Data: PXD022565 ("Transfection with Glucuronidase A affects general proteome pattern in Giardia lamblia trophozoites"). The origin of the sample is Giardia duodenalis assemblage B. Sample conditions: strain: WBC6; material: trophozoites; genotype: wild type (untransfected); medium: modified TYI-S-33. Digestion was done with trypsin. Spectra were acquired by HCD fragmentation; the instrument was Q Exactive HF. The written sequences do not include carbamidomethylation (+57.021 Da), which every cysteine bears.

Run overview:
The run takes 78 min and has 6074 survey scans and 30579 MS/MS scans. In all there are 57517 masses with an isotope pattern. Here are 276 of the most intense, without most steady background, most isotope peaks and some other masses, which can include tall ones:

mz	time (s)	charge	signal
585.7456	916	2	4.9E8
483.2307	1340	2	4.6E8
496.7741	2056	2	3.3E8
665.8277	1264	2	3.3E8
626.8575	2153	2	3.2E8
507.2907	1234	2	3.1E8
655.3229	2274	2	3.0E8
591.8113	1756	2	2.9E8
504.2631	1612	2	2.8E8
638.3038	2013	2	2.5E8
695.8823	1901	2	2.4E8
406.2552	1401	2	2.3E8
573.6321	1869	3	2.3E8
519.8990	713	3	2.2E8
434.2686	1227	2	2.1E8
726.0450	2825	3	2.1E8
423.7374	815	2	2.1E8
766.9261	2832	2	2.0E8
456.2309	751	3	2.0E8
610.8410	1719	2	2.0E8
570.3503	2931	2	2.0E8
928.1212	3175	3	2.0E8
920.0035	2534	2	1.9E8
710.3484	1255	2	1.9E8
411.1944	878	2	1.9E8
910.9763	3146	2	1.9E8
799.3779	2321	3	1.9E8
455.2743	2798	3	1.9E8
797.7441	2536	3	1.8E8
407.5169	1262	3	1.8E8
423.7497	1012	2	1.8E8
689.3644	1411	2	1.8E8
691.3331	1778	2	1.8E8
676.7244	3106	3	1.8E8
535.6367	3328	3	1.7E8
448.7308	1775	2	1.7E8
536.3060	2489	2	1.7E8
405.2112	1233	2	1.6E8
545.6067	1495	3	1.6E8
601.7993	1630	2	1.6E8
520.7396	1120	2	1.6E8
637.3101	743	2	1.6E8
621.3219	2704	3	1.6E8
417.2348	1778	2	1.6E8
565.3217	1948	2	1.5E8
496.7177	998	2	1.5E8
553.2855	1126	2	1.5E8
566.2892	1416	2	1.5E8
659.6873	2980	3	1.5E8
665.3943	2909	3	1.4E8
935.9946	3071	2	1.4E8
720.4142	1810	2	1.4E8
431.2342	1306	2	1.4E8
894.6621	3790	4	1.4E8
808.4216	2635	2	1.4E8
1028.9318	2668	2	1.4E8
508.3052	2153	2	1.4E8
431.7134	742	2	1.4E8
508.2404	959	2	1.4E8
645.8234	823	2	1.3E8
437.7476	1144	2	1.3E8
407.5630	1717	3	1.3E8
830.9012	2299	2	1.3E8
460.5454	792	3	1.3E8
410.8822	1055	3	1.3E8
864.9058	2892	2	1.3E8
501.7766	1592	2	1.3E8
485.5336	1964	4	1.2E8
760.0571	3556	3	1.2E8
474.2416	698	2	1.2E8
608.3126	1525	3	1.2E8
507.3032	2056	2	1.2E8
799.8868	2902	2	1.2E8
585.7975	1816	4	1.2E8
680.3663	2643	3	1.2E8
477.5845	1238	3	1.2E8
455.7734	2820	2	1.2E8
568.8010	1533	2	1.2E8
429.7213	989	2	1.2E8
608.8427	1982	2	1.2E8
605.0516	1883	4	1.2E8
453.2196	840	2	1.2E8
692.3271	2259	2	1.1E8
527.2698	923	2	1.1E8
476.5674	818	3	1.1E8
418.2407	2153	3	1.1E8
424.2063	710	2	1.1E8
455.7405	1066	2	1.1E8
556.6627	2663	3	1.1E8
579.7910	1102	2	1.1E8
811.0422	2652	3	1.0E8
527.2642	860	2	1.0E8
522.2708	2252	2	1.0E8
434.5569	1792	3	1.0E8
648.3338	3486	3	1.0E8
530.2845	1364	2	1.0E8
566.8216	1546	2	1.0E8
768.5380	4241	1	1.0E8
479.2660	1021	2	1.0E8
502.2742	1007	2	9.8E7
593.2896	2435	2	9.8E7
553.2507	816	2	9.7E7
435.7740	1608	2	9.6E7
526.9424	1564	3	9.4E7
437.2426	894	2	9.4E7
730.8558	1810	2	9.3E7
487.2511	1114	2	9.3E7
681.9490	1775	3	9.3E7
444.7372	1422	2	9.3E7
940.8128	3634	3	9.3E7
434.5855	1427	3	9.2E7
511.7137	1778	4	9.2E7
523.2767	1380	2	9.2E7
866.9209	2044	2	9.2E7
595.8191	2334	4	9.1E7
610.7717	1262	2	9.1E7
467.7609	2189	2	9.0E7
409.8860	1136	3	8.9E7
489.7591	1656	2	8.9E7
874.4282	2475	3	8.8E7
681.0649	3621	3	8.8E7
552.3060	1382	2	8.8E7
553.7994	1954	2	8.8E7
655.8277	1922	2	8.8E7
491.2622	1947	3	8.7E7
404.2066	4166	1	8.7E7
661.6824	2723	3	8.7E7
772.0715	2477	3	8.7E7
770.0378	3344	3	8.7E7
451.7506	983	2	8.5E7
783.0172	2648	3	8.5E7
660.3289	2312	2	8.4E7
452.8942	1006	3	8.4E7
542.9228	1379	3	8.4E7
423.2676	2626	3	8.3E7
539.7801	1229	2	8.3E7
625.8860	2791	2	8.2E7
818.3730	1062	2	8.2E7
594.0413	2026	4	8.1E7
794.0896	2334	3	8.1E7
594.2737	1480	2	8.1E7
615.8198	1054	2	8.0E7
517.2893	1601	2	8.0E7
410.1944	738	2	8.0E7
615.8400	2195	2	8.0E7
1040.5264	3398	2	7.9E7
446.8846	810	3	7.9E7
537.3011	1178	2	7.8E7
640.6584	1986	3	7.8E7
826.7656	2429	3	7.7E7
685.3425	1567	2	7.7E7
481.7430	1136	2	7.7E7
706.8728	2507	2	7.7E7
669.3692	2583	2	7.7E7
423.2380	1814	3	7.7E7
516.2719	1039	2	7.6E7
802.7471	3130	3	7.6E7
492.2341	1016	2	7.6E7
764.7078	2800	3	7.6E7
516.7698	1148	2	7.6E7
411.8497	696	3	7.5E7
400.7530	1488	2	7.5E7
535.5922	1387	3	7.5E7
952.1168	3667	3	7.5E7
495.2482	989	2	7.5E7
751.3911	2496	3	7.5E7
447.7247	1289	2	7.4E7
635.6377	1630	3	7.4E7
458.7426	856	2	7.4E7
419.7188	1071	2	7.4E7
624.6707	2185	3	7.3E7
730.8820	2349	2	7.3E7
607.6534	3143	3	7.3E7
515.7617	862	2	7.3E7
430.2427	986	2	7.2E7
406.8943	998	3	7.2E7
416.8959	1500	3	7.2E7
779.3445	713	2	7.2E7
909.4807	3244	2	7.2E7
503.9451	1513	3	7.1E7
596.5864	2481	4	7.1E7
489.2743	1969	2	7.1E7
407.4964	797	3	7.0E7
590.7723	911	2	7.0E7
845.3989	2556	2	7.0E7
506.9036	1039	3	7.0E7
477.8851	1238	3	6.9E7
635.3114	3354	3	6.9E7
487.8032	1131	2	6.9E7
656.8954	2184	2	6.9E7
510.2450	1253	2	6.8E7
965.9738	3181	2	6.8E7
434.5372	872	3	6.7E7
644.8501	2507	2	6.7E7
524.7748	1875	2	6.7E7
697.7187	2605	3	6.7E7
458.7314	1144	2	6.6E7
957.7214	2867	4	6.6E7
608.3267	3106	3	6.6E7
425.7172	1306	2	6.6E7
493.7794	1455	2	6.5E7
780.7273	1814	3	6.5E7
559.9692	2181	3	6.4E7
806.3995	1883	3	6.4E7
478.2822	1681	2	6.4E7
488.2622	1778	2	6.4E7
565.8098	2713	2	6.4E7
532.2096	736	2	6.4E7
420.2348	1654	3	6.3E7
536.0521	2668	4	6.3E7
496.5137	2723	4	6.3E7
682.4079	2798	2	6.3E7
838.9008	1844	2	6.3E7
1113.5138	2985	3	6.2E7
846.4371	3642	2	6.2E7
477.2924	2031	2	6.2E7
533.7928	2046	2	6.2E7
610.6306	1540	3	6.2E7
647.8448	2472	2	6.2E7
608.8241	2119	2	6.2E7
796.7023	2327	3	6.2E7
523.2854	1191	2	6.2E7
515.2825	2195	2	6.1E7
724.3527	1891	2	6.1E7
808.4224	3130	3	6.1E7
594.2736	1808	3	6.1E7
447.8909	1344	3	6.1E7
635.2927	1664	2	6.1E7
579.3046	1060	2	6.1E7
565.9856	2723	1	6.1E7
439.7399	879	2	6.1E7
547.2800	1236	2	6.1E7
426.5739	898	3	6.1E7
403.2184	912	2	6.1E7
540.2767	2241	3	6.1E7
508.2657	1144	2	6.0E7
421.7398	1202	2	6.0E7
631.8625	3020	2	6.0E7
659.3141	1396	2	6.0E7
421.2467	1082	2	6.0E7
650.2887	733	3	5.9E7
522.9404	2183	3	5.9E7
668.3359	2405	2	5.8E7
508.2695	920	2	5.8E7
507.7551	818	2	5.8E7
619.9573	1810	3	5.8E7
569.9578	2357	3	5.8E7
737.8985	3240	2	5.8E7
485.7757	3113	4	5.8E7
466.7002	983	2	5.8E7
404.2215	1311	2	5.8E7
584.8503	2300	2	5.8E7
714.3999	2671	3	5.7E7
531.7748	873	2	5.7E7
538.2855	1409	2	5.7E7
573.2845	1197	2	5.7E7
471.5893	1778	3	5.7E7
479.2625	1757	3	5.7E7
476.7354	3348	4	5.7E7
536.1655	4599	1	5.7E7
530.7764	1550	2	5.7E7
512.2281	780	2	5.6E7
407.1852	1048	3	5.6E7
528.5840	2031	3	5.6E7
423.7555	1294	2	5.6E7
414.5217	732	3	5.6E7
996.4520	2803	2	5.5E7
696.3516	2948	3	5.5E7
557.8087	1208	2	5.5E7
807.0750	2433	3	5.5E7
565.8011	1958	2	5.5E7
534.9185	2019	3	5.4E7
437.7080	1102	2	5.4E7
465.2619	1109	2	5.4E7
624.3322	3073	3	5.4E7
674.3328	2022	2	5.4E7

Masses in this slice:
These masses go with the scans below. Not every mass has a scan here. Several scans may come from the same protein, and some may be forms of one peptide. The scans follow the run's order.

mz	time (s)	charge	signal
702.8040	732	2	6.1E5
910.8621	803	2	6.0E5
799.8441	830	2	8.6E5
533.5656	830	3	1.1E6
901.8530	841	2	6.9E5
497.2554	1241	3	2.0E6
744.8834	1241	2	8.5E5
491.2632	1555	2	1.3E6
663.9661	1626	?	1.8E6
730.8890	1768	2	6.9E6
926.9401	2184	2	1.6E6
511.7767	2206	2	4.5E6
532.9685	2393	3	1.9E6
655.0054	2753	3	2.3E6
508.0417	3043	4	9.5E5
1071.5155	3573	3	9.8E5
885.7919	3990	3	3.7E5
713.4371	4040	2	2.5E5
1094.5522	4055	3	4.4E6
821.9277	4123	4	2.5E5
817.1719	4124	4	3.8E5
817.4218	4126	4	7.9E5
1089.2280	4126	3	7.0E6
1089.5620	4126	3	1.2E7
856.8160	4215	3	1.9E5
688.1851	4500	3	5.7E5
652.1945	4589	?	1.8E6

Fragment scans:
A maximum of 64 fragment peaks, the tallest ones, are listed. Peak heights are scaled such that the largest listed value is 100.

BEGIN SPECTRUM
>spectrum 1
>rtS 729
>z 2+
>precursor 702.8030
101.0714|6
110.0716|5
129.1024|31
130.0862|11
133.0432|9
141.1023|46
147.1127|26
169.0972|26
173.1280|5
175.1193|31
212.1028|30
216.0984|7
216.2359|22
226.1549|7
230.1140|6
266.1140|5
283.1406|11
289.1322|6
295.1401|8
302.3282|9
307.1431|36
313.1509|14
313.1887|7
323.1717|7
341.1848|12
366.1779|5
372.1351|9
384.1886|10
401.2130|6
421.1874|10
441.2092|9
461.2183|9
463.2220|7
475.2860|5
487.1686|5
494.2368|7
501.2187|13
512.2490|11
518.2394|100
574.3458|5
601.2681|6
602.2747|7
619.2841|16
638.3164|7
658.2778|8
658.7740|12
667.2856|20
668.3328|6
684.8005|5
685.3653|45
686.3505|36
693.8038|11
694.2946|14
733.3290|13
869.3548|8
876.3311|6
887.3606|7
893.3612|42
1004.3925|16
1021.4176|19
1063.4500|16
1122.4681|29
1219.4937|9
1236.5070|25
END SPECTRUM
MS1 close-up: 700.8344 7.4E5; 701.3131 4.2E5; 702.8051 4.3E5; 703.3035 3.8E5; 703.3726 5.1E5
Likeliest peptide: APNTQCNTPNCK, probability 99%
Marked peaks: 147.1127 y1 +K | 307.1431 y2 +C | 421.1874 y3 +N | 518.2394 y4 +P | 619.2841 y5 +T | 733.3290 y6 +N | 893.3612 y7 +C | 1021.4176 y8 +Q | 1122.4681 y9 +T | 1236.5070 y10 +N | 667.2856 y11++ +P | 169.0972 b2 +AP | 283.1406 b3 +N | 384.1886 b4 +T | 512.2490 b5 +Q | 887.3606 b8 +CNT | 129.1024 y1-H2O | 130.0862 y1-NH3 | 289.1322 y2-H2O | 501.2187 y4-NH3 | 876.3311 y7-NH3 | 1004.3925 y8-NH3 | 1219.4937 y10-NH3 | 658.2778 y11-H2O++ | 658.7740 y11-NH3++ | 266.1140 b3-NH3 | 366.1779 b4-H2O | 494.2368 b5-H2O | 869.3548 b8-H2O | 141.1023 a2 | 693.8038 prec-H2O++ | 694.2946 prec-NH3++ | 212.1028 int(PN) | 216.0984 int(NT) | 230.1140 int(TQ) | 295.1401 int(PNT-H2O) | 313.1509 int(PNT) | 372.1351 int(PNC) | 441.2092 int(PNTQ) | 101.0714 Q immonium | 133.0432 C(cam) immonium

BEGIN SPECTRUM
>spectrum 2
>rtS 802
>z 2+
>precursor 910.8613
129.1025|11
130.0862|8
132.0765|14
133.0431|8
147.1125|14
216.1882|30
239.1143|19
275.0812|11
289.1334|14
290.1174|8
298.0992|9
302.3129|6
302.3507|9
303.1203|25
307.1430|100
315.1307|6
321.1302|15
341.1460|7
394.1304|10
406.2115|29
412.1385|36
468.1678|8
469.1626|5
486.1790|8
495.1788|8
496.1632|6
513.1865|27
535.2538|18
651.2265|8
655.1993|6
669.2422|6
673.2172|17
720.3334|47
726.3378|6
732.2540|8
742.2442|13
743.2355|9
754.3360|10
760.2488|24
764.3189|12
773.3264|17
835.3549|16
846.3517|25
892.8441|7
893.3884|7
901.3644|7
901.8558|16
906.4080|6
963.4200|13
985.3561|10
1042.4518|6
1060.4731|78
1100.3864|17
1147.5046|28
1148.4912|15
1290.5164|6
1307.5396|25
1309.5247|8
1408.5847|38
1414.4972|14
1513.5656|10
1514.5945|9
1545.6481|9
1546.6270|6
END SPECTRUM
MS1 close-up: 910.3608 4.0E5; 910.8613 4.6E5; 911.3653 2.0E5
Likeliest peptide: NCHTCSPGADGQEVCK via the M+1 peak, probability 99%
Marked peaks: 147.1125 y1 +K | 307.1430 y2 +C | 406.2115 y3 +V | 535.2538 y4 +E | 720.3334 y6 +GQ | 835.3549 y7 +D | 963.4200 y9 +GA | 1060.4731 y10 +P | 1147.5046 y11 +S | 1307.5396 y12 +C | 1408.5847 y13 +T | 1545.6481 y14 +H | 773.3264 y14++ | 275.0812 b2 +NC | 412.1385 b3 +H | 513.1865 b4 +T | 673.2172 b5 +C | 760.2488 b6 +S | 985.3561 b9 +PGA | 1100.3864 b10 +D | 1414.4972 b13 +GQE | 1513.5656 b14 +V | 129.1025 y1-H2O | 130.0862 y1-NH3 | 289.1334 y2-H2O | 290.1174 y2-NH3 | 1042.4518 y10-H2O | 1290.5164 y12-NH3 | 764.3189 y14-H2O++ | 394.1304 b3-H2O | 495.1788 b4-H2O | 496.1632 b4-NH3 | 655.1993 b5-H2O | 742.2442 b6-H2O | 732.2540 a6 | 901.3644 prec-H2O++ | 901.8558 prec-NH3++ | 239.1143 int(HT) | 298.0992 int(CH) | 315.1307 int(GQE) | 341.1460 int(PGAD) | 486.1790 int(HTCS) | 133.0431 C(cam) immonium

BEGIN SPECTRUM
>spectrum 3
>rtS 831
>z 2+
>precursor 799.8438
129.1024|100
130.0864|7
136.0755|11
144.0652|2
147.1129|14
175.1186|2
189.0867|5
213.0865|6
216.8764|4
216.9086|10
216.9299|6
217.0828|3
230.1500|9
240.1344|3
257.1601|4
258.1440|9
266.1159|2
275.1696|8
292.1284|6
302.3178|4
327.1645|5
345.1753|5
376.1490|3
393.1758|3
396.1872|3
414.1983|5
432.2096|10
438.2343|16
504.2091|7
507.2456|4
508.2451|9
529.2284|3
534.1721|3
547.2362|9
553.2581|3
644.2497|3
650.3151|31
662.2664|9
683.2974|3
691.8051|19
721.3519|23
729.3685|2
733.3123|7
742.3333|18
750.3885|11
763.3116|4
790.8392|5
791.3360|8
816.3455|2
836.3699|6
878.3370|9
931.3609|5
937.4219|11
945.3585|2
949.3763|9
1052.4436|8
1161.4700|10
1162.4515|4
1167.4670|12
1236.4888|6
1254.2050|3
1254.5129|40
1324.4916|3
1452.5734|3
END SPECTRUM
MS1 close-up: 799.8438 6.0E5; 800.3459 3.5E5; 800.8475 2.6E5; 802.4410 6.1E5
Likeliest peptide: DTKSDDTDAPDYQK, probability 99%
Marked peaks: 147.1129 y1 +K | 275.1696 y2 +Q | 438.2343 y3 +Y | 553.2581 y4 +D | 650.3151 y5 +P | 721.3519 y6 +A | 836.3699 y7 +D | 937.4219 y8 +T | 1052.4436 y9 +D | 1167.4670 y10 +D | 1254.5129 y11 +S | 691.8051 y12++ +K | 742.3333 y13++ +T | 217.0828 b2 +DT | 345.1753 b3 +K | 432.2096 b4 +S | 547.2362 b5 +D | 662.2664 b6 +D | 763.3116 b7 +T | 878.3370 b8 +D | 949.3763 b9 +A | 1161.4700 b11 +PD | 1452.5734 b13 +YQ | 129.1024 y1-H2O | 130.0864 y1-NH3 | 257.1601 y2-H2O | 258.1440 y2-NH3 | 1236.4888 y11-H2O | 683.2974 y12-NH3++ | 733.3123 y13-H2O++ | 327.1645 b3-H2O | 414.1983 b4-H2O | 529.2284 b5-H2O | 644.2497 b6-H2O | 931.3609 b9-H2O | 189.0867 a2 | 790.8392 prec-H2O++ | 791.3360 prec-NH3++ | 213.0865 int(PD) | 230.1500 int(TK) | 292.1284 int(YQ) | 376.1490 int(PDY) | 504.2091 int(PDYQ) | 136.0755 Y immonium

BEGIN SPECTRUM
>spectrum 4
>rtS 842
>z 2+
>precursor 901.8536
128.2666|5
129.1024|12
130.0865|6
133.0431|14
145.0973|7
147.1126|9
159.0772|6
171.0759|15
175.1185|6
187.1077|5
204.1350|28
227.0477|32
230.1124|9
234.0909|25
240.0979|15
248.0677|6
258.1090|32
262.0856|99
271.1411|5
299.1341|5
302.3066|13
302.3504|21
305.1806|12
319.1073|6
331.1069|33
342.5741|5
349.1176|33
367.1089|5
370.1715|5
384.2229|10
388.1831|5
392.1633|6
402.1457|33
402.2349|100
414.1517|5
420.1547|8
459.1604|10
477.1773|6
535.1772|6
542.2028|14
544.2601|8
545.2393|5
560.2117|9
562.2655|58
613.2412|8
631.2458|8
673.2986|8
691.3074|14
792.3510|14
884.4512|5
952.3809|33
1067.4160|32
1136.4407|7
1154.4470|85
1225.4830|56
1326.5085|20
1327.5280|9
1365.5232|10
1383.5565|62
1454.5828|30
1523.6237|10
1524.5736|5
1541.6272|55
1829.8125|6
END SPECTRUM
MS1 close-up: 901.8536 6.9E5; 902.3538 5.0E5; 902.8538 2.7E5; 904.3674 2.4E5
Likeliest peptide: TCSAGTASDCTECPTGK, probability 99%
Marked peaks: 147.1126 y1 +K | 204.1350 y2 +G | 305.1806 y3 +T | 402.2349 y4 +P | 562.2655 y5 +C | 691.3074 y6 +E | 792.3510 y7 +T | 952.3809 y8 +C | 1067.4160 y9 +D | 1154.4470 y10 +S | 1225.4830 y11 +A | 613.2412 y11++ | 1383.5565 y13 +GT | 1454.5828 y14 +A | 1541.6272 y15 +S | 262.0856 b2 +TC | 349.1176 b3 +S | 420.1547 b4 +A | 477.1773 b5 +G | 129.1024 y1-H2O | 130.0865 y1-NH3 | 187.1077 y2-NH3 | 384.2229 y4-H2O | 544.2601 y5-H2O | 545.2393 y5-NH3 | 673.2986 y6-H2O | 1136.4407 y10-H2O | 1365.5232 y13-H2O | 1523.6237 y15-H2O | 1524.5736 y15-NH3 | 331.1069 b3-H2O | 402.1457 b4-H2O | 459.1604 b5-H2O | 560.2117 b6-H2O | 631.2458 b7-H2O | 234.0909 a2 | 159.0772 int(SA) | 230.1124 int(AGT) | 248.0677 int(CS) | 319.1073 int(CSA) | 133.0431 C(cam) immonium

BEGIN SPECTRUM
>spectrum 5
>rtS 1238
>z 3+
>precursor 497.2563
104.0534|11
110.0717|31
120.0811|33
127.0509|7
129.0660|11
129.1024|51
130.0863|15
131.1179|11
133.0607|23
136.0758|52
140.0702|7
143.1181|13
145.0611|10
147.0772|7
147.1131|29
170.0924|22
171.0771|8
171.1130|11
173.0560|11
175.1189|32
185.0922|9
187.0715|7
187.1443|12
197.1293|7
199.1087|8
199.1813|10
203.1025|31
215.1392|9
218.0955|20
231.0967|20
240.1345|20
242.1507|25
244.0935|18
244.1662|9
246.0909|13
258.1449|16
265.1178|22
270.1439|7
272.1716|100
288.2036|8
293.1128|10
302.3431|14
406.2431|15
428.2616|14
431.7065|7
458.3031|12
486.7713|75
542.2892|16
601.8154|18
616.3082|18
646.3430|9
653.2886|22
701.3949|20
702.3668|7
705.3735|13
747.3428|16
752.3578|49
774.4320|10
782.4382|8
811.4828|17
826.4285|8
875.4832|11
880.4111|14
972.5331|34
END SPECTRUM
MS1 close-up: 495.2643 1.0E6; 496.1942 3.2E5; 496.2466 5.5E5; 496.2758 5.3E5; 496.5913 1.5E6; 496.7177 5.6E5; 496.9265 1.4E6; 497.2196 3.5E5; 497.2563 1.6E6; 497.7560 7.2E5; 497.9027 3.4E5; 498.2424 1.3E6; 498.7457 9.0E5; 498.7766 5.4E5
Likeliest peptide: DGITEPTKEQIEK via the M+2 peak, probability 90%
Marked peaks: 147.1131 y1 +K | 646.3430 y5 | 774.4320 y6 +K | 875.4832 y7 +T | 972.5331 y8 +P | 486.7713 y8++ | 601.8154 y10++ +TE | 173.0560 b2 +DG | 129.1024 y1-H2O | 130.0863 y1-NH3 | 542.2892 y9-H2O++ | 145.0611 a2 | 258.1449 a3

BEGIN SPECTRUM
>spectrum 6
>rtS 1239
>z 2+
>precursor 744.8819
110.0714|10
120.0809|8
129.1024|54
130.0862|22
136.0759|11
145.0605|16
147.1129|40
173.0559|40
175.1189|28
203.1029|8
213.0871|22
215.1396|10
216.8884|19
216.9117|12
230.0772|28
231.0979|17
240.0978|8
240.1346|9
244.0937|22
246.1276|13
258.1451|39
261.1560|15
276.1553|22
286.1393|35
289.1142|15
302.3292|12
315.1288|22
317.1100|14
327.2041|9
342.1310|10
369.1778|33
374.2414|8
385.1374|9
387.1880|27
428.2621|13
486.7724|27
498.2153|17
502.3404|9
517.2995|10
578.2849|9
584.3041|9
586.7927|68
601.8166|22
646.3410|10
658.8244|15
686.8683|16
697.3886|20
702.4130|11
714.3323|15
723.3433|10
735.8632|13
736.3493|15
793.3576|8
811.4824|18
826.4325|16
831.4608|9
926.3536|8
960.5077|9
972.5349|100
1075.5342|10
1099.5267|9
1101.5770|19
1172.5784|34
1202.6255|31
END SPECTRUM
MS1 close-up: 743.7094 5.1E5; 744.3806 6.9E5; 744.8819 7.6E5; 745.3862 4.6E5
Likeliest peptide: DGITEPTKEQIEK via the M+1 peak, probability 99%
Marked peaks: 147.1129 y1 +K | 276.1553 y2 +E | 517.2995 y4 +QI | 646.3410 y5 +E | 972.5349 y8 +PTK | 486.7724 y8++ | 1101.5770 y9 +E | 1202.6255 y10 +T | 601.8166 y10++ | 686.8683 y12++ +GI | 173.0559 b2 +DG | 286.1393 b3 +I | 387.1880 b4 +T | 714.3323 b7 +EPT | 1099.5267 b10 +KEQ | 129.1024 y1-H2O | 130.0862 y1-NH3 | 369.1778 b4-H2O | 498.2153 b5-H2O | 145.0605 a2 | 258.1451 a3 | 735.8632 prec-NH3++ | 203.1029 int(TE-CO) | 213.0871 int(TE-H2O) | 215.1396 int(IT) | 231.0979 int(TE) | 327.2041 int(PTK) | 584.3041 int(PTKEQ) | 697.3886 int(PTKEQI)

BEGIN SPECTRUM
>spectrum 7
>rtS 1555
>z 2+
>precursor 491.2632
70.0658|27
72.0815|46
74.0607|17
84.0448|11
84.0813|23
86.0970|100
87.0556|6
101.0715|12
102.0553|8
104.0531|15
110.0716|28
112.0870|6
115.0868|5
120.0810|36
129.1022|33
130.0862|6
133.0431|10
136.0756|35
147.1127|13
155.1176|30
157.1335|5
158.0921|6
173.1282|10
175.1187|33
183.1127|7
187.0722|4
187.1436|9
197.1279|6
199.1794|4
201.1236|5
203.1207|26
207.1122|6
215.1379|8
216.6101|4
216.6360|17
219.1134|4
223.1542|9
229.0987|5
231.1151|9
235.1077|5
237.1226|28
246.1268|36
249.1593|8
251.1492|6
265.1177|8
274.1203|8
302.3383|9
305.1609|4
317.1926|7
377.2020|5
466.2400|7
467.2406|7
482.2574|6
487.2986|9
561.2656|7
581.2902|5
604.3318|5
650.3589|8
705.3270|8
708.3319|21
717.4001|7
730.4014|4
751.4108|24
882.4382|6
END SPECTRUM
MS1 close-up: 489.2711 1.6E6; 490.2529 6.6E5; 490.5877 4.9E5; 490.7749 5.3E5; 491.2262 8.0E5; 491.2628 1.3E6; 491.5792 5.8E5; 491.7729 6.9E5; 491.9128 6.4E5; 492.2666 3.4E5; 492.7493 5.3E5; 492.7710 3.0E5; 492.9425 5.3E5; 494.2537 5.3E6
Likeliest peptide: VMTYAQLR, probability 99%
Marked peaks: 175.1187 y1 +R | 487.2986 y4 +AQL | 650.3589 y5 +Y | 751.4108 y6 +T | 882.4382 y7 +M | 231.1151 b2 +VM | 158.0921 y1-NH3 | 203.1207 a2 | 482.2574 prec-H2O++ | 72.0815 V immonium | 74.0607 T immonium | 84.0448 Q-NH3 immonium | 86.0970 L/I immonium | 101.0715 Q immonium | 104.0531 M immonium | 112.0870 R-NH3 immonium | 136.0756 Y immonium

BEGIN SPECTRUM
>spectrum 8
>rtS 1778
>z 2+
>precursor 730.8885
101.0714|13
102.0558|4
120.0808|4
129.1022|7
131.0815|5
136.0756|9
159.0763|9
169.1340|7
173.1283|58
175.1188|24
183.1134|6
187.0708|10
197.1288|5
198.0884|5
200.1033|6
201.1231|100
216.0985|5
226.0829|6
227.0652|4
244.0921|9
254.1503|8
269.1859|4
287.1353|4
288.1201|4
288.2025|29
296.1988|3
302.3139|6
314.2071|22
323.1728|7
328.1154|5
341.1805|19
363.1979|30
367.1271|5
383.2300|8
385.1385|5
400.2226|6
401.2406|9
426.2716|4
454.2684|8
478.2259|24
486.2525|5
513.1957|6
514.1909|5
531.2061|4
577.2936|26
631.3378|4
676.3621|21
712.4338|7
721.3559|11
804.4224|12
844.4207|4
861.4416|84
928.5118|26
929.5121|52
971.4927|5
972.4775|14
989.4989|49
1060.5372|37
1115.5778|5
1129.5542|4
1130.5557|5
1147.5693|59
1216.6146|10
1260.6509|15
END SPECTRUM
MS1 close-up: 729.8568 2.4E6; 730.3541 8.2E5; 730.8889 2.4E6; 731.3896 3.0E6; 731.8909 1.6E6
Likeliest peptide: SLLSAQGQVVDSTR, probability 99%
Marked peaks: 175.1188 y1 +R | 363.1979 y3 +ST | 478.2259 y4 +D | 577.2936 y5 +V | 676.3621 y6 +V | 804.4224 y7 +Q | 861.4416 y8 +G | 989.4989 y9 +Q | 1060.5372 y10 +A | 1147.5693 y11 +S | 1260.6509 y12 +L | 201.1231 b2 +SL | 314.2071 b3 +L | 401.2406 b4 +S | 844.4207 y8-NH3 | 971.4927 y9-H2O | 972.4775 y9-NH3 | 486.2525 y9-H2O++ | 1129.5542 y11-H2O | 183.1134 b2-H2O | 296.1988 b3-H2O | 383.2300 b4-H2O | 454.2684 b5-H2O | 173.1283 a2 | 131.0815 int(SA-CO) | 159.0763 int(SA) | 200.1033 int(AQ) | 287.1353 int(SAQ) | 101.0714 Q immonium

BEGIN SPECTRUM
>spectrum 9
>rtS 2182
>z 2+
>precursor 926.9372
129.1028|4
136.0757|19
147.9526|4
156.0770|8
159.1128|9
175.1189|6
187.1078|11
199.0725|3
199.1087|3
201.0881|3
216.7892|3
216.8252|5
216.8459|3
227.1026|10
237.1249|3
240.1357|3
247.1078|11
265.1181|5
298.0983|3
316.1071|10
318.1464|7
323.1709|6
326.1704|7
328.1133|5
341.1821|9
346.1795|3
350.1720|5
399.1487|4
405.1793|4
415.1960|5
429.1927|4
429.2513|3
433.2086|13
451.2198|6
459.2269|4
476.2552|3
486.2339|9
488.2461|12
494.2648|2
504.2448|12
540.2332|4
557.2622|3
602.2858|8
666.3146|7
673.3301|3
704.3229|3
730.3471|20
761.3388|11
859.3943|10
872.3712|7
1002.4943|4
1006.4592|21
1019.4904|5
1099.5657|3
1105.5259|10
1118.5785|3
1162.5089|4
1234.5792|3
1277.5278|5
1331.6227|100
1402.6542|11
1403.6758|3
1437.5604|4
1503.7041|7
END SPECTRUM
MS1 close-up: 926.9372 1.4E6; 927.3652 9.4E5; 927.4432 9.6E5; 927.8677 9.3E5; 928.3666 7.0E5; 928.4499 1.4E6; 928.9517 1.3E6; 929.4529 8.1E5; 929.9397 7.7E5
Likeliest peptide: SVYTAPEVFEGANPSER, probability 99%
Marked peaks: 175.1189 y1 +R | 488.2461 y4 +PSE | 602.2858 y5 +N | 673.3301 y6 +A | 730.3471 y7 +G | 859.3943 y8 +E | 1006.4592 y9 +F | 1105.5259 y10 +V | 1234.5792 y11 +E | 1331.6227 y12 +P | 666.3146 y12++ | 1402.6542 y13 +A | 1503.7041 y14 +T | 187.1078 b2 +SV | 350.1720 b3 +Y | 451.2198 b4 +T | 433.2086 b4-H2O | 504.2448 b5-H2O | 159.1128 a2 | 199.1087 int(PE-CO) | 227.1026 int(PE) | 237.1249 int(YT-CO) | 247.1078 int(YT-H2O) | 265.1181 int(YT) | 326.1704 int(PEV) | 405.1793 int(FEGA) | 136.0757 Y immonium

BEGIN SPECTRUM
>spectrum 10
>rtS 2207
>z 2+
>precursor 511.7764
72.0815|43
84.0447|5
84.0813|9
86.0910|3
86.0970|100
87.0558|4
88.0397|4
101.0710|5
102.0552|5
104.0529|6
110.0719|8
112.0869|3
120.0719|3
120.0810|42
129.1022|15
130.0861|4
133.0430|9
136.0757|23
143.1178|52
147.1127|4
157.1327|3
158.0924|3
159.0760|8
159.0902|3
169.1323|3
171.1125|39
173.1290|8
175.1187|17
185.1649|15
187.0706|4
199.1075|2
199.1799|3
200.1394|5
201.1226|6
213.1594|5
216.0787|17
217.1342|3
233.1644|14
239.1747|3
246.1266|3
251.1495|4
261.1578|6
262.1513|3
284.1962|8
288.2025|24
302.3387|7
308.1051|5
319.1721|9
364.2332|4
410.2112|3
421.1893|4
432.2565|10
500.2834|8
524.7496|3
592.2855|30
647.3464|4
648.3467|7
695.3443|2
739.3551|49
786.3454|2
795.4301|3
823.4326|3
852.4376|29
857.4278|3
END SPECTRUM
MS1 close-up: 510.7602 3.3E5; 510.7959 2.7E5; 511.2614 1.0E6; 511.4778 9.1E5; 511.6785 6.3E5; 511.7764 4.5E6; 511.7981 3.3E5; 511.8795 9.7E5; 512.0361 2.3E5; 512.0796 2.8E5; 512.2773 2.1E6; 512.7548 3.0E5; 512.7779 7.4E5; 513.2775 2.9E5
Likeliest peptide: AVIFCLGSR, probability 99%
Marked peaks: 175.1187 y1 +R | 262.1513 y2 +S | 319.1721 y3 +G | 432.2565 y4 +L | 592.2855 y5 +C | 739.3551 y6 +F | 852.4376 y7 +I | 171.1125 b2 +AV | 284.1962 b3 +I | 158.0924 y1-NH3 | 143.1178 a2 | 185.1649 int(VI-CO) | 213.1594 int(VI) | 233.1644 int(IF-CO) | 261.1578 int(IF) | 308.1051 int(FC) | 421.1893 int(IFC) | 72.0815 V immonium | 86.0970 L/I immonium | 112.0869 R-NH3 immonium | 120.0810 F immonium | 133.0430 C(cam) immonium

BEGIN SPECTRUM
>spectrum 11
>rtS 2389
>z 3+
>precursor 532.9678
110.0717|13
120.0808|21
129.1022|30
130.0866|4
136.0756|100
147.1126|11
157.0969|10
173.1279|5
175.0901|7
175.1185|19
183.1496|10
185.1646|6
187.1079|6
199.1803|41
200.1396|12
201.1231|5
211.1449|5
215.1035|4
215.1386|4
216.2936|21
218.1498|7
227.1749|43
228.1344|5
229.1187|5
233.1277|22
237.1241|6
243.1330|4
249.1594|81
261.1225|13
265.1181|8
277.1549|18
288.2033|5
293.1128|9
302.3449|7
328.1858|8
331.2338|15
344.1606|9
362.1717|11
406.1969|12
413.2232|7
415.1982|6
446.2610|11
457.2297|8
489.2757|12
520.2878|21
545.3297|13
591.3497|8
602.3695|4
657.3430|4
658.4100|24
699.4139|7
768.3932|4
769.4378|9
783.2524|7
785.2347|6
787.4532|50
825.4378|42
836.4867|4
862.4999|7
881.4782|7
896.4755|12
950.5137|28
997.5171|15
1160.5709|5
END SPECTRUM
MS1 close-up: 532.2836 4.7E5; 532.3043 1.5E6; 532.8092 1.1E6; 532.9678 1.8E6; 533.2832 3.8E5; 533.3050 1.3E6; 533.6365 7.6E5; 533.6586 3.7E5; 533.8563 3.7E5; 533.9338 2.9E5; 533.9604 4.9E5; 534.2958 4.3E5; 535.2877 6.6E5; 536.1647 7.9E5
Likeliest peptide: ILLPYTAPAHPFTR, probability 99%
Marked peaks: 175.1185 y1 +R | 520.2878 y4 +PFT | 657.3430 y5 +H | 825.4378 y7 +PA | 413.2232 y7++ | 896.4755 y8 +A | 997.5171 y9 +T | 1160.5709 y10 +Y | 227.1749 b2 +IL | 199.1803 a2 | 344.1606 int(PYT-H2O) | 362.1717 int(PYT) | 110.0717 H immonium | 120.0808 F immonium | 136.0756 Y immonium
Apparently also in the isolation window: IYELVDLAK, 2+, precursor 532.31. Ions: 147.1126 y1 | 218.1498 y2 | 277.1549 b2 | 331.2338 y3 | 406.1969 b3 | 446.2610 y4 | 545.3297 y5 | 658.4100 y6 | 787.4532 y7 | 950.5137 y8

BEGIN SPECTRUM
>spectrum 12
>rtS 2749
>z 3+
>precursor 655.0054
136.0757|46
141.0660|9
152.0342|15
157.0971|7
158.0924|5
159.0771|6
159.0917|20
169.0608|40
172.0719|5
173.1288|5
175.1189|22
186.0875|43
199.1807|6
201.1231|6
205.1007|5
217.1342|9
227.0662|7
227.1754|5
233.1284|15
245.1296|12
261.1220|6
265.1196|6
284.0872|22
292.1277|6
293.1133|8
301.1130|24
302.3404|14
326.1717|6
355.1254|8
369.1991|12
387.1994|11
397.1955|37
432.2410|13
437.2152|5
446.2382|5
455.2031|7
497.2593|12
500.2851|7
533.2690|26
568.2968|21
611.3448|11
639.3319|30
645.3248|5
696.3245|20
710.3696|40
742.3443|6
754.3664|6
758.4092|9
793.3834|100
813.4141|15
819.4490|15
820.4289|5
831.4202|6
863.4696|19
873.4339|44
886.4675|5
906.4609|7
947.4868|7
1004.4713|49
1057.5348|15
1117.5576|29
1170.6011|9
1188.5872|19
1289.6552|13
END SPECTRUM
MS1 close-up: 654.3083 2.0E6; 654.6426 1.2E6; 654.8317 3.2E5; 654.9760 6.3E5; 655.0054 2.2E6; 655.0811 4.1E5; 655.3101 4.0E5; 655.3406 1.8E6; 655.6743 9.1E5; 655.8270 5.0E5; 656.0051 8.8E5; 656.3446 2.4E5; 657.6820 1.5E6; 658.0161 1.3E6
Likeliest peptide: VKEPLDMPFLPYSEAAR, probability 90%
Marked peaks: 175.1189 y1 +R | 446.2382 y4 +EAA | 533.2690 y5 +S | 696.3245 y6 +Y | 793.3834 y7 +P | 397.1955 y7++ | 906.4609 y8 +L | 813.4141 b7 | 1057.5348 b9 +PF | 1170.6011 b10 +L | 158.0924 y1-NH3 | 326.1717 int(PLD) | 136.0757 Y immonium
Apparently also in the isolation window: GQDAGGWTALMYAAAQGHR, 3+, precursor 654.31. Ions: 186.0875 b2 | 301.1130 b3 | 369.1991 y3 | 497.2593 y4 | 568.2968 y5 | 639.3319 y6 | 710.3696 y7 | 873.4339 y8 | 1004.4713 y9 | 1117.5576 y10 | 1188.5872 y11

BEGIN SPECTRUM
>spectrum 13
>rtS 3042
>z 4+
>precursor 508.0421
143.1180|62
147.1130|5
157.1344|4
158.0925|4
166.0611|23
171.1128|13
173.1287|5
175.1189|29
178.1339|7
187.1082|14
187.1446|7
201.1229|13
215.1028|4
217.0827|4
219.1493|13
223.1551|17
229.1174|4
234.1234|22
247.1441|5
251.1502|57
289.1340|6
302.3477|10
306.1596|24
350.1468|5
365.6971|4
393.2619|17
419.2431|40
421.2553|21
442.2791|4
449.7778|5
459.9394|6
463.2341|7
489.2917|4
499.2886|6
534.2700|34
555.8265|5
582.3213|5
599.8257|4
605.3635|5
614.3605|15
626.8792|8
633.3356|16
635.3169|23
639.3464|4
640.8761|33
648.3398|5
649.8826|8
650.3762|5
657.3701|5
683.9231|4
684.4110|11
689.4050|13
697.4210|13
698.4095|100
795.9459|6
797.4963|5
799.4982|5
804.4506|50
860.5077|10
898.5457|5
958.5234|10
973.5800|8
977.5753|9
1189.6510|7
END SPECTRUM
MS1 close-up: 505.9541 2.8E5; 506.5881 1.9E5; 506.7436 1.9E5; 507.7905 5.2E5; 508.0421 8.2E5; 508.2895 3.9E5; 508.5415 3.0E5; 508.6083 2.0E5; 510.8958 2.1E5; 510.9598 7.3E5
Likeliest peptide: GLLHPDPALRPLLTDIMR via the M+1 peak, probability 99%
From: Kinase/ NEK / Serine/threonine protein kinase (QR46_2554, A0A132NUR1)
Marked peaks: 175.1189 y1 +R | 306.1596 y2 +M | 419.2431 y3 +I | 534.2700 y4 +D | 635.3169 y5 +T | 614.3605 y10++ | 649.8826 y11++ +A | 698.4095 y12++ +P | 804.4506 y14++ +PD | 582.3213 y15+++ +H | 171.1128 b2 +GL | 421.2553 b4 +LH | 633.3356 b6 +PD | 365.6971 b7++ +P | 640.8761 b12++ | 697.4210 b13++ +L | 158.0925 y1-NH3 | 289.1340 y2-NH3 | 605.3635 y10-H2O++ | 689.4050 y12-H2O++ | 143.1180 a2 | 393.2619 a4 | 201.1229 int(DI-CO) | 217.0827 int(TD) | 223.1551 int(LH-CO) | 229.1174 int(DI) | 251.1502 int(LH) | 350.1468 int(HPD)

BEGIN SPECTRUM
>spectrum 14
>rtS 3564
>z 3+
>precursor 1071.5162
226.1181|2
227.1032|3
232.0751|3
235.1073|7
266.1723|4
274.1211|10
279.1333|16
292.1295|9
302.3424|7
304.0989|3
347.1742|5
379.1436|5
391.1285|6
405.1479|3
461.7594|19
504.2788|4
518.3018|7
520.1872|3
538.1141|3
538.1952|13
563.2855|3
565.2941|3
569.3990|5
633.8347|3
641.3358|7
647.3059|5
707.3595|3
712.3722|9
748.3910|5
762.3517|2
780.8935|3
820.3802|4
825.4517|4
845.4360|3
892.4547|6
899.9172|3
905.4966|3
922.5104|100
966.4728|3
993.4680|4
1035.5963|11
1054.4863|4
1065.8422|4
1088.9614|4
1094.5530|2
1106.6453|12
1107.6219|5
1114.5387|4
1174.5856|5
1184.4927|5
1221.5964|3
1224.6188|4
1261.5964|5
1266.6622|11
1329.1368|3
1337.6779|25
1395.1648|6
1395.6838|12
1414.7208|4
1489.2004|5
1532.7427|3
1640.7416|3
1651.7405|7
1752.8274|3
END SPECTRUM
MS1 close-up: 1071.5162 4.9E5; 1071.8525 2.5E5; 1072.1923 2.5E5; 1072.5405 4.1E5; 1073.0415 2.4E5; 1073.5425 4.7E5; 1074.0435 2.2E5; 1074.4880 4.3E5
Likeliest peptide: no reliable match

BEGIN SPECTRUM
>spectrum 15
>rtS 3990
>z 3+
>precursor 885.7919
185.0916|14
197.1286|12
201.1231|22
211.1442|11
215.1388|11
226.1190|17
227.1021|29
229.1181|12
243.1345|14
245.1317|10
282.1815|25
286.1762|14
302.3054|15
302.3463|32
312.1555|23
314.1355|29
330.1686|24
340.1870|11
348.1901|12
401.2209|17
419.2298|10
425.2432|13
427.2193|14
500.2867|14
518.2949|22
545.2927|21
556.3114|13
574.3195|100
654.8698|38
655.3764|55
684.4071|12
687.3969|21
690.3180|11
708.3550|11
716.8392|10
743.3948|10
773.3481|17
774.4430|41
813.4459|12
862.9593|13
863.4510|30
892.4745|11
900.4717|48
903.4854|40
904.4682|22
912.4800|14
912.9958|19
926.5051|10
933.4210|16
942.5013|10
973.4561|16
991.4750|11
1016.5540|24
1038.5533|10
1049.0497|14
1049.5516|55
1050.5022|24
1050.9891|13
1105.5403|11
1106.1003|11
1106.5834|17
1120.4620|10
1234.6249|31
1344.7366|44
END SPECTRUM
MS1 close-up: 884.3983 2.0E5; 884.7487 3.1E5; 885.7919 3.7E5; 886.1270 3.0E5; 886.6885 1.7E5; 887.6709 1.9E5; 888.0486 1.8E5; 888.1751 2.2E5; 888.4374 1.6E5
Likeliest peptide: VSLFAPQSFTETISMIESLPTTQK, probability 90%
From: Uncharacterized protein (QR46_0875, A0A132NYE7)
Marked peaks: 574.3195 y5 | 687.3969 y6 +L | 774.4430 y7 +S | 903.4854 y8 +E | 1016.5540 y9 +I | 1234.6249 y11 +SM | 518.2949 b5 | 743.3948 b7 +PQ | 556.3114 y5-H2O | 904.4682 y16-H2O++ | 282.1815 b3-H2O | 500.2867 b5-H2O | 348.1901 int(SLF) | 427.2193 int(ESLP)

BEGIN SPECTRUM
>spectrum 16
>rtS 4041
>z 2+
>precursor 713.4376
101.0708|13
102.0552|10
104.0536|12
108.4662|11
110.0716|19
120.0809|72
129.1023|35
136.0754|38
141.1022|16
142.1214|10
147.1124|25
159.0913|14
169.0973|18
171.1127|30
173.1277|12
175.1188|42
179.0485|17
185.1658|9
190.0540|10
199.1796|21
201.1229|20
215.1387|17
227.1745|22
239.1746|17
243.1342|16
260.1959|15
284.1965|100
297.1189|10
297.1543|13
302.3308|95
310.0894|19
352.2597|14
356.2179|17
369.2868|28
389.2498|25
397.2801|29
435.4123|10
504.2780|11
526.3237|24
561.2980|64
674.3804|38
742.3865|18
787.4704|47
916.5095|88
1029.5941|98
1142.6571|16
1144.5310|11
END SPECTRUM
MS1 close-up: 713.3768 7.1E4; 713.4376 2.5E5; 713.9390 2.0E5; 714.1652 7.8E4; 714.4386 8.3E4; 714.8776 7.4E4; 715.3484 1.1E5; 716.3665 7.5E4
Likeliest peptide: IGLILELLGDTLR, probability 99%
Marked peaks: 175.1188 y1 +R | 389.2498 y3 +TL | 504.2780 y4 +D | 561.2980 y5 +G | 674.3804 y6 +L | 787.4704 y7 +L | 916.5095 y8 +E | 1029.5941 y9 +L | 171.1127 b2 +IG | 284.1965 b3 +L | 397.2801 b4 +I | 369.2868 a4 | 199.1796 int(LI-CO) | 215.1387 int(TL) | 227.1745 int(LI) | 243.1342 int(LE) | 356.2179 int(ILE) | 102.0552 E immonium

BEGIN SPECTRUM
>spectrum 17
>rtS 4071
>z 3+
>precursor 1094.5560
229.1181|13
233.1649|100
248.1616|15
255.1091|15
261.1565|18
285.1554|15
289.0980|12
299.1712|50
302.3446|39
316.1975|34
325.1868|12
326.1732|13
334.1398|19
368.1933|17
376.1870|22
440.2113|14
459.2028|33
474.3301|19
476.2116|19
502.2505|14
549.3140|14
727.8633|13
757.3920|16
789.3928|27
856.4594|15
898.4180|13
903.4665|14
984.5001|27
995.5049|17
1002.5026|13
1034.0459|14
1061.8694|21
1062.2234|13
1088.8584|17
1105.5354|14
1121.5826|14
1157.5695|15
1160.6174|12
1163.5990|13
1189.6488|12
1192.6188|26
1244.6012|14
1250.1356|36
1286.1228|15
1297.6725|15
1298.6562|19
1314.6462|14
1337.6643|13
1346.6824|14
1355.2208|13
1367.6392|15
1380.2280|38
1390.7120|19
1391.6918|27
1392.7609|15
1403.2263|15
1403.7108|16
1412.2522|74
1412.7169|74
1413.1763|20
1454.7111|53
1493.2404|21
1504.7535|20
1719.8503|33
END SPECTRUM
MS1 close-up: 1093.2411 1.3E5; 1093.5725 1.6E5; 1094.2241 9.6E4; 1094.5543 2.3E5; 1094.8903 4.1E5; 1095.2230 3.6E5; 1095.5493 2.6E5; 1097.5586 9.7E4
Likeliest peptide: LGQCPNIDGFLVGGASLKPEFM[Oxidation]TMIDILTK, probability 45%; or LGQCPNIDGFLVGGASLKPEFMTM[Oxidation]IDILTK, probability 40%
Positional isomers that this scan does not fully resolve.
Marked peaks for the first candidate: 248.1616 y2 +TK | 474.3301 y4 +IL | 1454.7111 y12 | 727.8633 y12++ | 984.5001 y18++ | 1034.0459 y19++ +V | 1192.6188 y22++ +GFL | 1250.1356 y23++ +D | 1412.2522 y26++ +PNI | 299.1712 b3 +LGQ | 459.2028 b4 +C | 898.4180 b8 | 1314.6462 b12 | 1297.6725 y24-H2O++ | 1355.2208 y25-NH3++ | 1380.2280 y26-CH4SO++ | 1403.2263 y26-H2O++ | 1403.7108 y26-NH3++ | 285.1554 int(VGGA) | 325.1868 int(PNI) | 440.2113 int(PNID)

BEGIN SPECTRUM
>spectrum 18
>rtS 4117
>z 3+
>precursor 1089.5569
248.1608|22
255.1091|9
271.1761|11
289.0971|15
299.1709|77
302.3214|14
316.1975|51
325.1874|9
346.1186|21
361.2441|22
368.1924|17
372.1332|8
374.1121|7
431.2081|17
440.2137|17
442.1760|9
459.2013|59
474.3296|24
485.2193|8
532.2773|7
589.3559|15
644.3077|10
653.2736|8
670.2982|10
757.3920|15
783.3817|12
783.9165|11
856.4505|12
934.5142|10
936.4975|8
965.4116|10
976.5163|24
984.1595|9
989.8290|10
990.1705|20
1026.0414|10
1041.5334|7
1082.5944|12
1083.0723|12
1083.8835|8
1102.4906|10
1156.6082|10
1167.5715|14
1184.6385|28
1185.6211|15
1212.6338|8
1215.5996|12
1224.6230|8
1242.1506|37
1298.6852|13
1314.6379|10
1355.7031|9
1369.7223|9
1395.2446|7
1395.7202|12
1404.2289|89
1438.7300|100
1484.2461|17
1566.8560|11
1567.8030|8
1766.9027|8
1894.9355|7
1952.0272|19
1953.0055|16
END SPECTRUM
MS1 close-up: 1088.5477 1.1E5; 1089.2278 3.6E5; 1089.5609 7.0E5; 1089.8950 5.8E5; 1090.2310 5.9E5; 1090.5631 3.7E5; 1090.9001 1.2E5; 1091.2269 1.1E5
Likeliest peptide: LGQCPNIDGFLVGGASLKPEFMTMIDILTK via the M+1 peak, probability 99%
Marked peaks: 248.1608 y2 +TK | 361.2441 y3 +L | 474.3296 y4 +I | 589.3559 y5 +D | 934.5142 y8 +TMI | 1212.6338 y10 +FM | 1438.7300 y12 +PE | 783.9165 y13++ +K | 1952.0272 y18 | 976.5163 y18++ | 1026.0414 y19++ +V | 1082.5944 y20++ +L | 1184.6385 y22++ +GF | 1242.1506 y23++ +D | 1298.6852 y24++ +I | 1355.7031 y25++ +N | 1404.2289 y26++ +P | 1484.2461 y27++ +C | 299.1709 b3 +LGQ | 459.2013 b4 +C | 670.2982 b6 +PN | 783.3817 b7 +I | 1102.4906 b10 +DGF | 1215.5996 b11 +L | 1314.6379 b12 +V | 1395.2446 y26-H2O++ | 1395.7202 y26-NH3++ | 1567.8030 y29-H2O++ | 442.1760 b4-NH3 | 653.2736 b6-NH3 | 271.1761 a3 | 431.2081 a4 | 289.0971 int(QC) | 325.1874 int(PNI) | 346.1186 int(GQC) | 372.1332 int(CPN) | 440.2137 int(PNID) | 485.2193 int(CPNI) | 644.3077 int(PNIDGF)

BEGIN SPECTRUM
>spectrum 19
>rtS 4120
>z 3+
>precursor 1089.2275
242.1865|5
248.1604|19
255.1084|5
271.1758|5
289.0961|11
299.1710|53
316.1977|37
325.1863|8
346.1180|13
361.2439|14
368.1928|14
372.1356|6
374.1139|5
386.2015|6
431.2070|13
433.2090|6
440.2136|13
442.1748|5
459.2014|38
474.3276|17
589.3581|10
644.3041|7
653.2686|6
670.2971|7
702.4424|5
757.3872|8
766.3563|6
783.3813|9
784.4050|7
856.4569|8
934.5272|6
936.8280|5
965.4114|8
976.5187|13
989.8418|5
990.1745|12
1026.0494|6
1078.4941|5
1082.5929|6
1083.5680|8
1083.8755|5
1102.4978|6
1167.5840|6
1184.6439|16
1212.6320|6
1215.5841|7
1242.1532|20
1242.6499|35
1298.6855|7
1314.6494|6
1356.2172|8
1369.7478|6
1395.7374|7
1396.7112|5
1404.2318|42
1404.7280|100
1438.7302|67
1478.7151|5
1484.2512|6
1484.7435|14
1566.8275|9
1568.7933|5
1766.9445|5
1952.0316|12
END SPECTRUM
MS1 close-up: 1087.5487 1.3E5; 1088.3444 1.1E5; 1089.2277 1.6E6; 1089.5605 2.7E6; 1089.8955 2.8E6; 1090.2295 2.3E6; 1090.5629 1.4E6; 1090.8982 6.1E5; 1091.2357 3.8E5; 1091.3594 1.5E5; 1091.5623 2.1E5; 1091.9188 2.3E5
Likeliest peptide: LGQCPNIDGFLVGGASLKPEFMTMIDILTK, probability 99%
Marked peaks: 248.1604 y2 +TK | 361.2439 y3 +L | 474.3276 y4 +I | 589.3581 y5 +D | 702.4424 y6 +I | 934.5272 y8 +TM | 1212.6320 y10 +FM | 1438.7302 y12 +PE | 1566.8275 y13 +K | 1766.9445 y15 +SL | 1952.0316 y18 +GGA | 976.5187 y18++ | 1026.0494 y19++ +V | 1082.5929 y20++ +L | 1184.6439 y22++ +GF | 1242.1532 y23++ +D | 1298.6855 y24++ +I | 1404.2318 y26++ +PN | 1484.2512 y27++ +C | 989.8418 y27+++ | 299.1710 b3 +LGQ | 459.2014 b4 +C | 670.2971 b6 +PN | 783.3813 b7 +I | 1102.4978 b10 +DGF | 1215.5841 b11 +L | 1314.6494 b12 +V | 1395.7374 y26-NH3++ | 442.1748 b4-NH3 | 653.2686 b6-NH3 | 766.3563 b7-NH3 | 271.1758 a3 | 431.2070 a4 | 242.1865 int(LK) | 289.0961 int(QC) | 325.1863 int(PNI) | 346.1180 int(GQC) | 372.1356 int(CPN) | 433.2090 int(IDGF) | 440.2136 int(PNID) | 644.3041 int(PNIDGF) | 990.1745 y27+++ isotope | 1242.6499 y23++ isotope | 1404.7280 y26++ isotope | 1484.7435 y27++ isotope

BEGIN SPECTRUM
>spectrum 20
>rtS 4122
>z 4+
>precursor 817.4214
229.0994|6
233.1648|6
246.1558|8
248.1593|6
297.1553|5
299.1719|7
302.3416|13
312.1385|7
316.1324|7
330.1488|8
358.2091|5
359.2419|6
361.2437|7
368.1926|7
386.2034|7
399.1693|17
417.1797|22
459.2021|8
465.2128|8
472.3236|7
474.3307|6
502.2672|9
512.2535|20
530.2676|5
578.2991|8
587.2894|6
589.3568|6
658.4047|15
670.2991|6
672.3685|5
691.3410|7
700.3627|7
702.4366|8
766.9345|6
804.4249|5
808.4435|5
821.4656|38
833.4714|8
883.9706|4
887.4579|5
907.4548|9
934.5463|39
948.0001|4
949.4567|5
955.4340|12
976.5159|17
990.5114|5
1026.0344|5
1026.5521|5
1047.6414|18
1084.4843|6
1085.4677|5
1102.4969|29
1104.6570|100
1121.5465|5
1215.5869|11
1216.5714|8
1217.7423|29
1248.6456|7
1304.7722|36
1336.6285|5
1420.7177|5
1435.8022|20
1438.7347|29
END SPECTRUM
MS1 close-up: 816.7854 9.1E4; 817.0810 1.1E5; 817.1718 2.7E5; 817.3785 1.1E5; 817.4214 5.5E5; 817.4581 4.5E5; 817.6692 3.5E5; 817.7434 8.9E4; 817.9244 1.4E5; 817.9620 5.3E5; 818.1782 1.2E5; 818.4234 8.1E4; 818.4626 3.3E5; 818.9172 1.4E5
Likeliest peptide: LGQCPNIDGFLVGGASLKPEFMTMIDILTK via the M+1 peak, probability 99%
Marked peaks: 248.1593 y2 +TK | 361.2437 y3 +L | 474.3307 y4 +I | 589.3568 y5 +D | 702.4366 y6 +I | 833.4714 y7 +M | 934.5463 y8 +T | 1438.7347 y12 | 883.9706 y15++ +SLK | 948.0001 y17++ +GA | 976.5159 y18++ +G | 1026.0344 y19++ +V | 299.1719 b3 +LGQ | 459.2021 b4 +C | 670.2991 b6 +PN | 955.4340 b9 +IDG | 1102.4969 b10 +F | 1215.5869 b11 +L | 1420.7177 y12-H2O | 1084.4843 b10-H2O | 1085.4677 b10-NH3 | 502.2672 int(KPEF)

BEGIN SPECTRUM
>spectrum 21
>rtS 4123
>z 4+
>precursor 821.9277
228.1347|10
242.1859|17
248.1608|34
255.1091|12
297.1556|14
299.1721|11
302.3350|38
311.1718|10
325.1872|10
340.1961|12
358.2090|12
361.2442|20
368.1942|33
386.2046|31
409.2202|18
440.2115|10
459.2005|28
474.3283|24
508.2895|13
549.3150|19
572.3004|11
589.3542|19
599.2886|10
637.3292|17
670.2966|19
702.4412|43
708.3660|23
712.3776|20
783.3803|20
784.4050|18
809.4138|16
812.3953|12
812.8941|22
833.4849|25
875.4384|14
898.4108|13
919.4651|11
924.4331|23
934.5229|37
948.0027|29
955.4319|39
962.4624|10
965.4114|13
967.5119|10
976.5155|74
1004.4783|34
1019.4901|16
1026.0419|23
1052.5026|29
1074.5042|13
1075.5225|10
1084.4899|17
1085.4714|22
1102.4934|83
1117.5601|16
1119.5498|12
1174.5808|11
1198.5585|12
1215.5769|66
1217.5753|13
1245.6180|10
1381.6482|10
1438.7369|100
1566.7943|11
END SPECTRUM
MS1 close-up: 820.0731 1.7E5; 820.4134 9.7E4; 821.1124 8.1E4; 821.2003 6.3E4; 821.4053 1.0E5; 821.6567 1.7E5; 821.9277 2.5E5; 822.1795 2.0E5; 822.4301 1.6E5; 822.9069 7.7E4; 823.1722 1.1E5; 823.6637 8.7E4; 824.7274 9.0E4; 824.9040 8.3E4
Likeliest peptide: LGQCPNIDGFLVGGASLKPEFM[Oxidation]TMIDILTK via the M+3 peak, probability 99%
Marked peaks: 248.1608 y2 +TK | 361.2442 y3 +L | 474.3283 y4 +I | 589.3542 y5 +D | 702.4412 y6 +I | 833.4849 y7 +M | 934.5229 y8 +T | 299.1721 b3 +LGQ | 459.2005 b4 +C | 670.2966 b6 +PN | 783.3803 b7 +I | 898.4108 b8 +D | 955.4319 b9 +G | 1102.4934 b10 +F | 1215.5769 b11 +L | 1174.5808 b22++ | 1084.4899 b10-H2O | 1085.4714 b10-NH3 | 1198.5585 b11-NH3 | 1074.5042 a10 | 325.1872 int(PNI) | 440.2115 int(PNID)

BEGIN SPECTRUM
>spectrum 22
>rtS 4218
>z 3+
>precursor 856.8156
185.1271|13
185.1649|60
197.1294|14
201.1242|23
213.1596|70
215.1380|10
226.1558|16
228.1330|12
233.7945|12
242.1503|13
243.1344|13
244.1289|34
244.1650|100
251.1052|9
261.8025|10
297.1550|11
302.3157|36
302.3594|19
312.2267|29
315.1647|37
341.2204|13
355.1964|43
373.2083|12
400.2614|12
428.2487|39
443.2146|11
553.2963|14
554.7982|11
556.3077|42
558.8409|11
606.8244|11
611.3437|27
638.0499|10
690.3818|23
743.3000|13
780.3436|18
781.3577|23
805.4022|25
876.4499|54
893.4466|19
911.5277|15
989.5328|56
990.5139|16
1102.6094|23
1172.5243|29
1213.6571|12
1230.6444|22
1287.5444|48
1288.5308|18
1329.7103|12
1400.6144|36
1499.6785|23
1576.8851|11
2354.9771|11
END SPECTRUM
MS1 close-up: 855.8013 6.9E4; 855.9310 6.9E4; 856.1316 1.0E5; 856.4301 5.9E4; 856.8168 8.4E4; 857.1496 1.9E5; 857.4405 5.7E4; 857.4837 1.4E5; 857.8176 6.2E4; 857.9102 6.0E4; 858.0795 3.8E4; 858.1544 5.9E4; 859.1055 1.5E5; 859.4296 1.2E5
Likeliest peptide: SGVAIQPTASLTLVQLIADGFLEPK, probability 90%
Marked peaks: 244.1650 y2 +PK | 373.2083 y3 +E | 690.3818 y6 +GFL | 805.4022 y7 +D | 876.4499 y8 +A | 989.5328 y9 +I | 1102.6094 y10 +L | 244.1289 b3 +SGV | 315.1647 b4 +A | 428.2487 b5 +I | 556.3077 b6 +Q | 226.1558 y2-H2O | 355.1964 y3-H2O | 1213.6571 y11-NH3 | 606.8244 y11-H2O++ | 297.1550 b4-H2O | 185.1271 int(AI) | 185.1649 int(LV-CO) | 197.1294 int(LT-H2O) | 201.1242 int(SL) | 213.1596 int(LV) | 215.1380 int(LT) | 228.1330 int(VQ) | 242.1503 int(IQ) | 243.1344 int(LE) | 341.2204 int(LVQ)

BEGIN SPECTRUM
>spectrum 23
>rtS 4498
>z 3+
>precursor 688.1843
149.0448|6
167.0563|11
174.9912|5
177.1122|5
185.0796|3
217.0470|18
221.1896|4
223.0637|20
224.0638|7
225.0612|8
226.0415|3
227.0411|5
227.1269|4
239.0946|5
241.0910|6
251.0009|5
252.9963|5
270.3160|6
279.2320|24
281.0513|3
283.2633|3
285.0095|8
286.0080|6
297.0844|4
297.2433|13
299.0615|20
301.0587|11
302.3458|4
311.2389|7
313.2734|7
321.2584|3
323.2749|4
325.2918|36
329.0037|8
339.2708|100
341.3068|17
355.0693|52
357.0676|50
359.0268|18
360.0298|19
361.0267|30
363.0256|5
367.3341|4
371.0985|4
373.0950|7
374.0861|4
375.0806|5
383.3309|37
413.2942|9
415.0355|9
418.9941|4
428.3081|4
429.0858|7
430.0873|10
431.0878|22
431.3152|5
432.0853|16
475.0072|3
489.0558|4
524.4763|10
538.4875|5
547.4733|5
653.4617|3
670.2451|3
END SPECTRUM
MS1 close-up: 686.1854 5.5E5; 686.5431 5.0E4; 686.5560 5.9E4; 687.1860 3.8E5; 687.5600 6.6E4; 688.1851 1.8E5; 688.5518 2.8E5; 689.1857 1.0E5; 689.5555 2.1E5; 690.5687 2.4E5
Likeliest peptide: no confident match

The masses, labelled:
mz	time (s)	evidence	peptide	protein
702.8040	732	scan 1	APNTQCNTPNCK	-
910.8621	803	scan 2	NCHTCSPGADGQEVCK via the M+1 peak	-
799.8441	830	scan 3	DTKSDDTDAPDYQK	-
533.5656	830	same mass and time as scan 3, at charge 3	DTKSDDTDAPDYQK	-
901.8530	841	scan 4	TCSAGTASDCTECPTGK	-
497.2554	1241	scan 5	DGITEPTKEQIEK via the M+2 peak	-
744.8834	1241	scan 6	DGITEPTKEQIEK via the M+1 peak	-
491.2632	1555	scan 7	VMTYAQLR	-
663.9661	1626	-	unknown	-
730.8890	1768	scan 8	SLLSAQGQVVDSTR	-
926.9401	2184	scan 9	SVYTAPEVFEGANPSER	-
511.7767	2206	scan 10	AVIFCLGSR	-
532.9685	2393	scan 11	ILLPYTAPAHPFTR	-
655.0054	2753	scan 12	VKEPLDMPFLPYSEAAR	-
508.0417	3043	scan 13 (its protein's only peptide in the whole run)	GLLHPDPALRPLLTDIMR via the M+1 peak	Kinase/ NEK / Serine/threonine protein kinase (A0A132NUR1) (rests on one peptide)
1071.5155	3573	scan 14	unknown	-
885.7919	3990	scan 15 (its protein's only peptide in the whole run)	VSLFAPQSFTETISMIESLPTTQK	Uncharacterized protein (A0A132NYE7) (rests on one peptide)
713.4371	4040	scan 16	IGLILELLGDTLR	-
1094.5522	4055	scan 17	LGQCPNIDGFLVGGASLKPEFM[Oxidation]TMIDILTK (site uncertain)	-
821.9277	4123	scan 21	LGQCPNIDGFLVGGASLKPEFM[Oxidation]TMIDILTK via the M+3 peak	-
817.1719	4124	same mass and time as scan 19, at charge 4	LGQCPNIDGFLVGGASLKPEFMTMIDILTK	-
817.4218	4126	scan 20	LGQCPNIDGFLVGGASLKPEFMTMIDILTK via the M+1 peak	-
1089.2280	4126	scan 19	LGQCPNIDGFLVGGASLKPEFMTMIDILTK	-
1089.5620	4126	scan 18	LGQCPNIDGFLVGGASLKPEFMTMIDILTK via the M+1 peak	-
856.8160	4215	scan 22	SGVAIQPTASLTLVQLIADGFLEPK	-
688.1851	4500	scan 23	unknown	-
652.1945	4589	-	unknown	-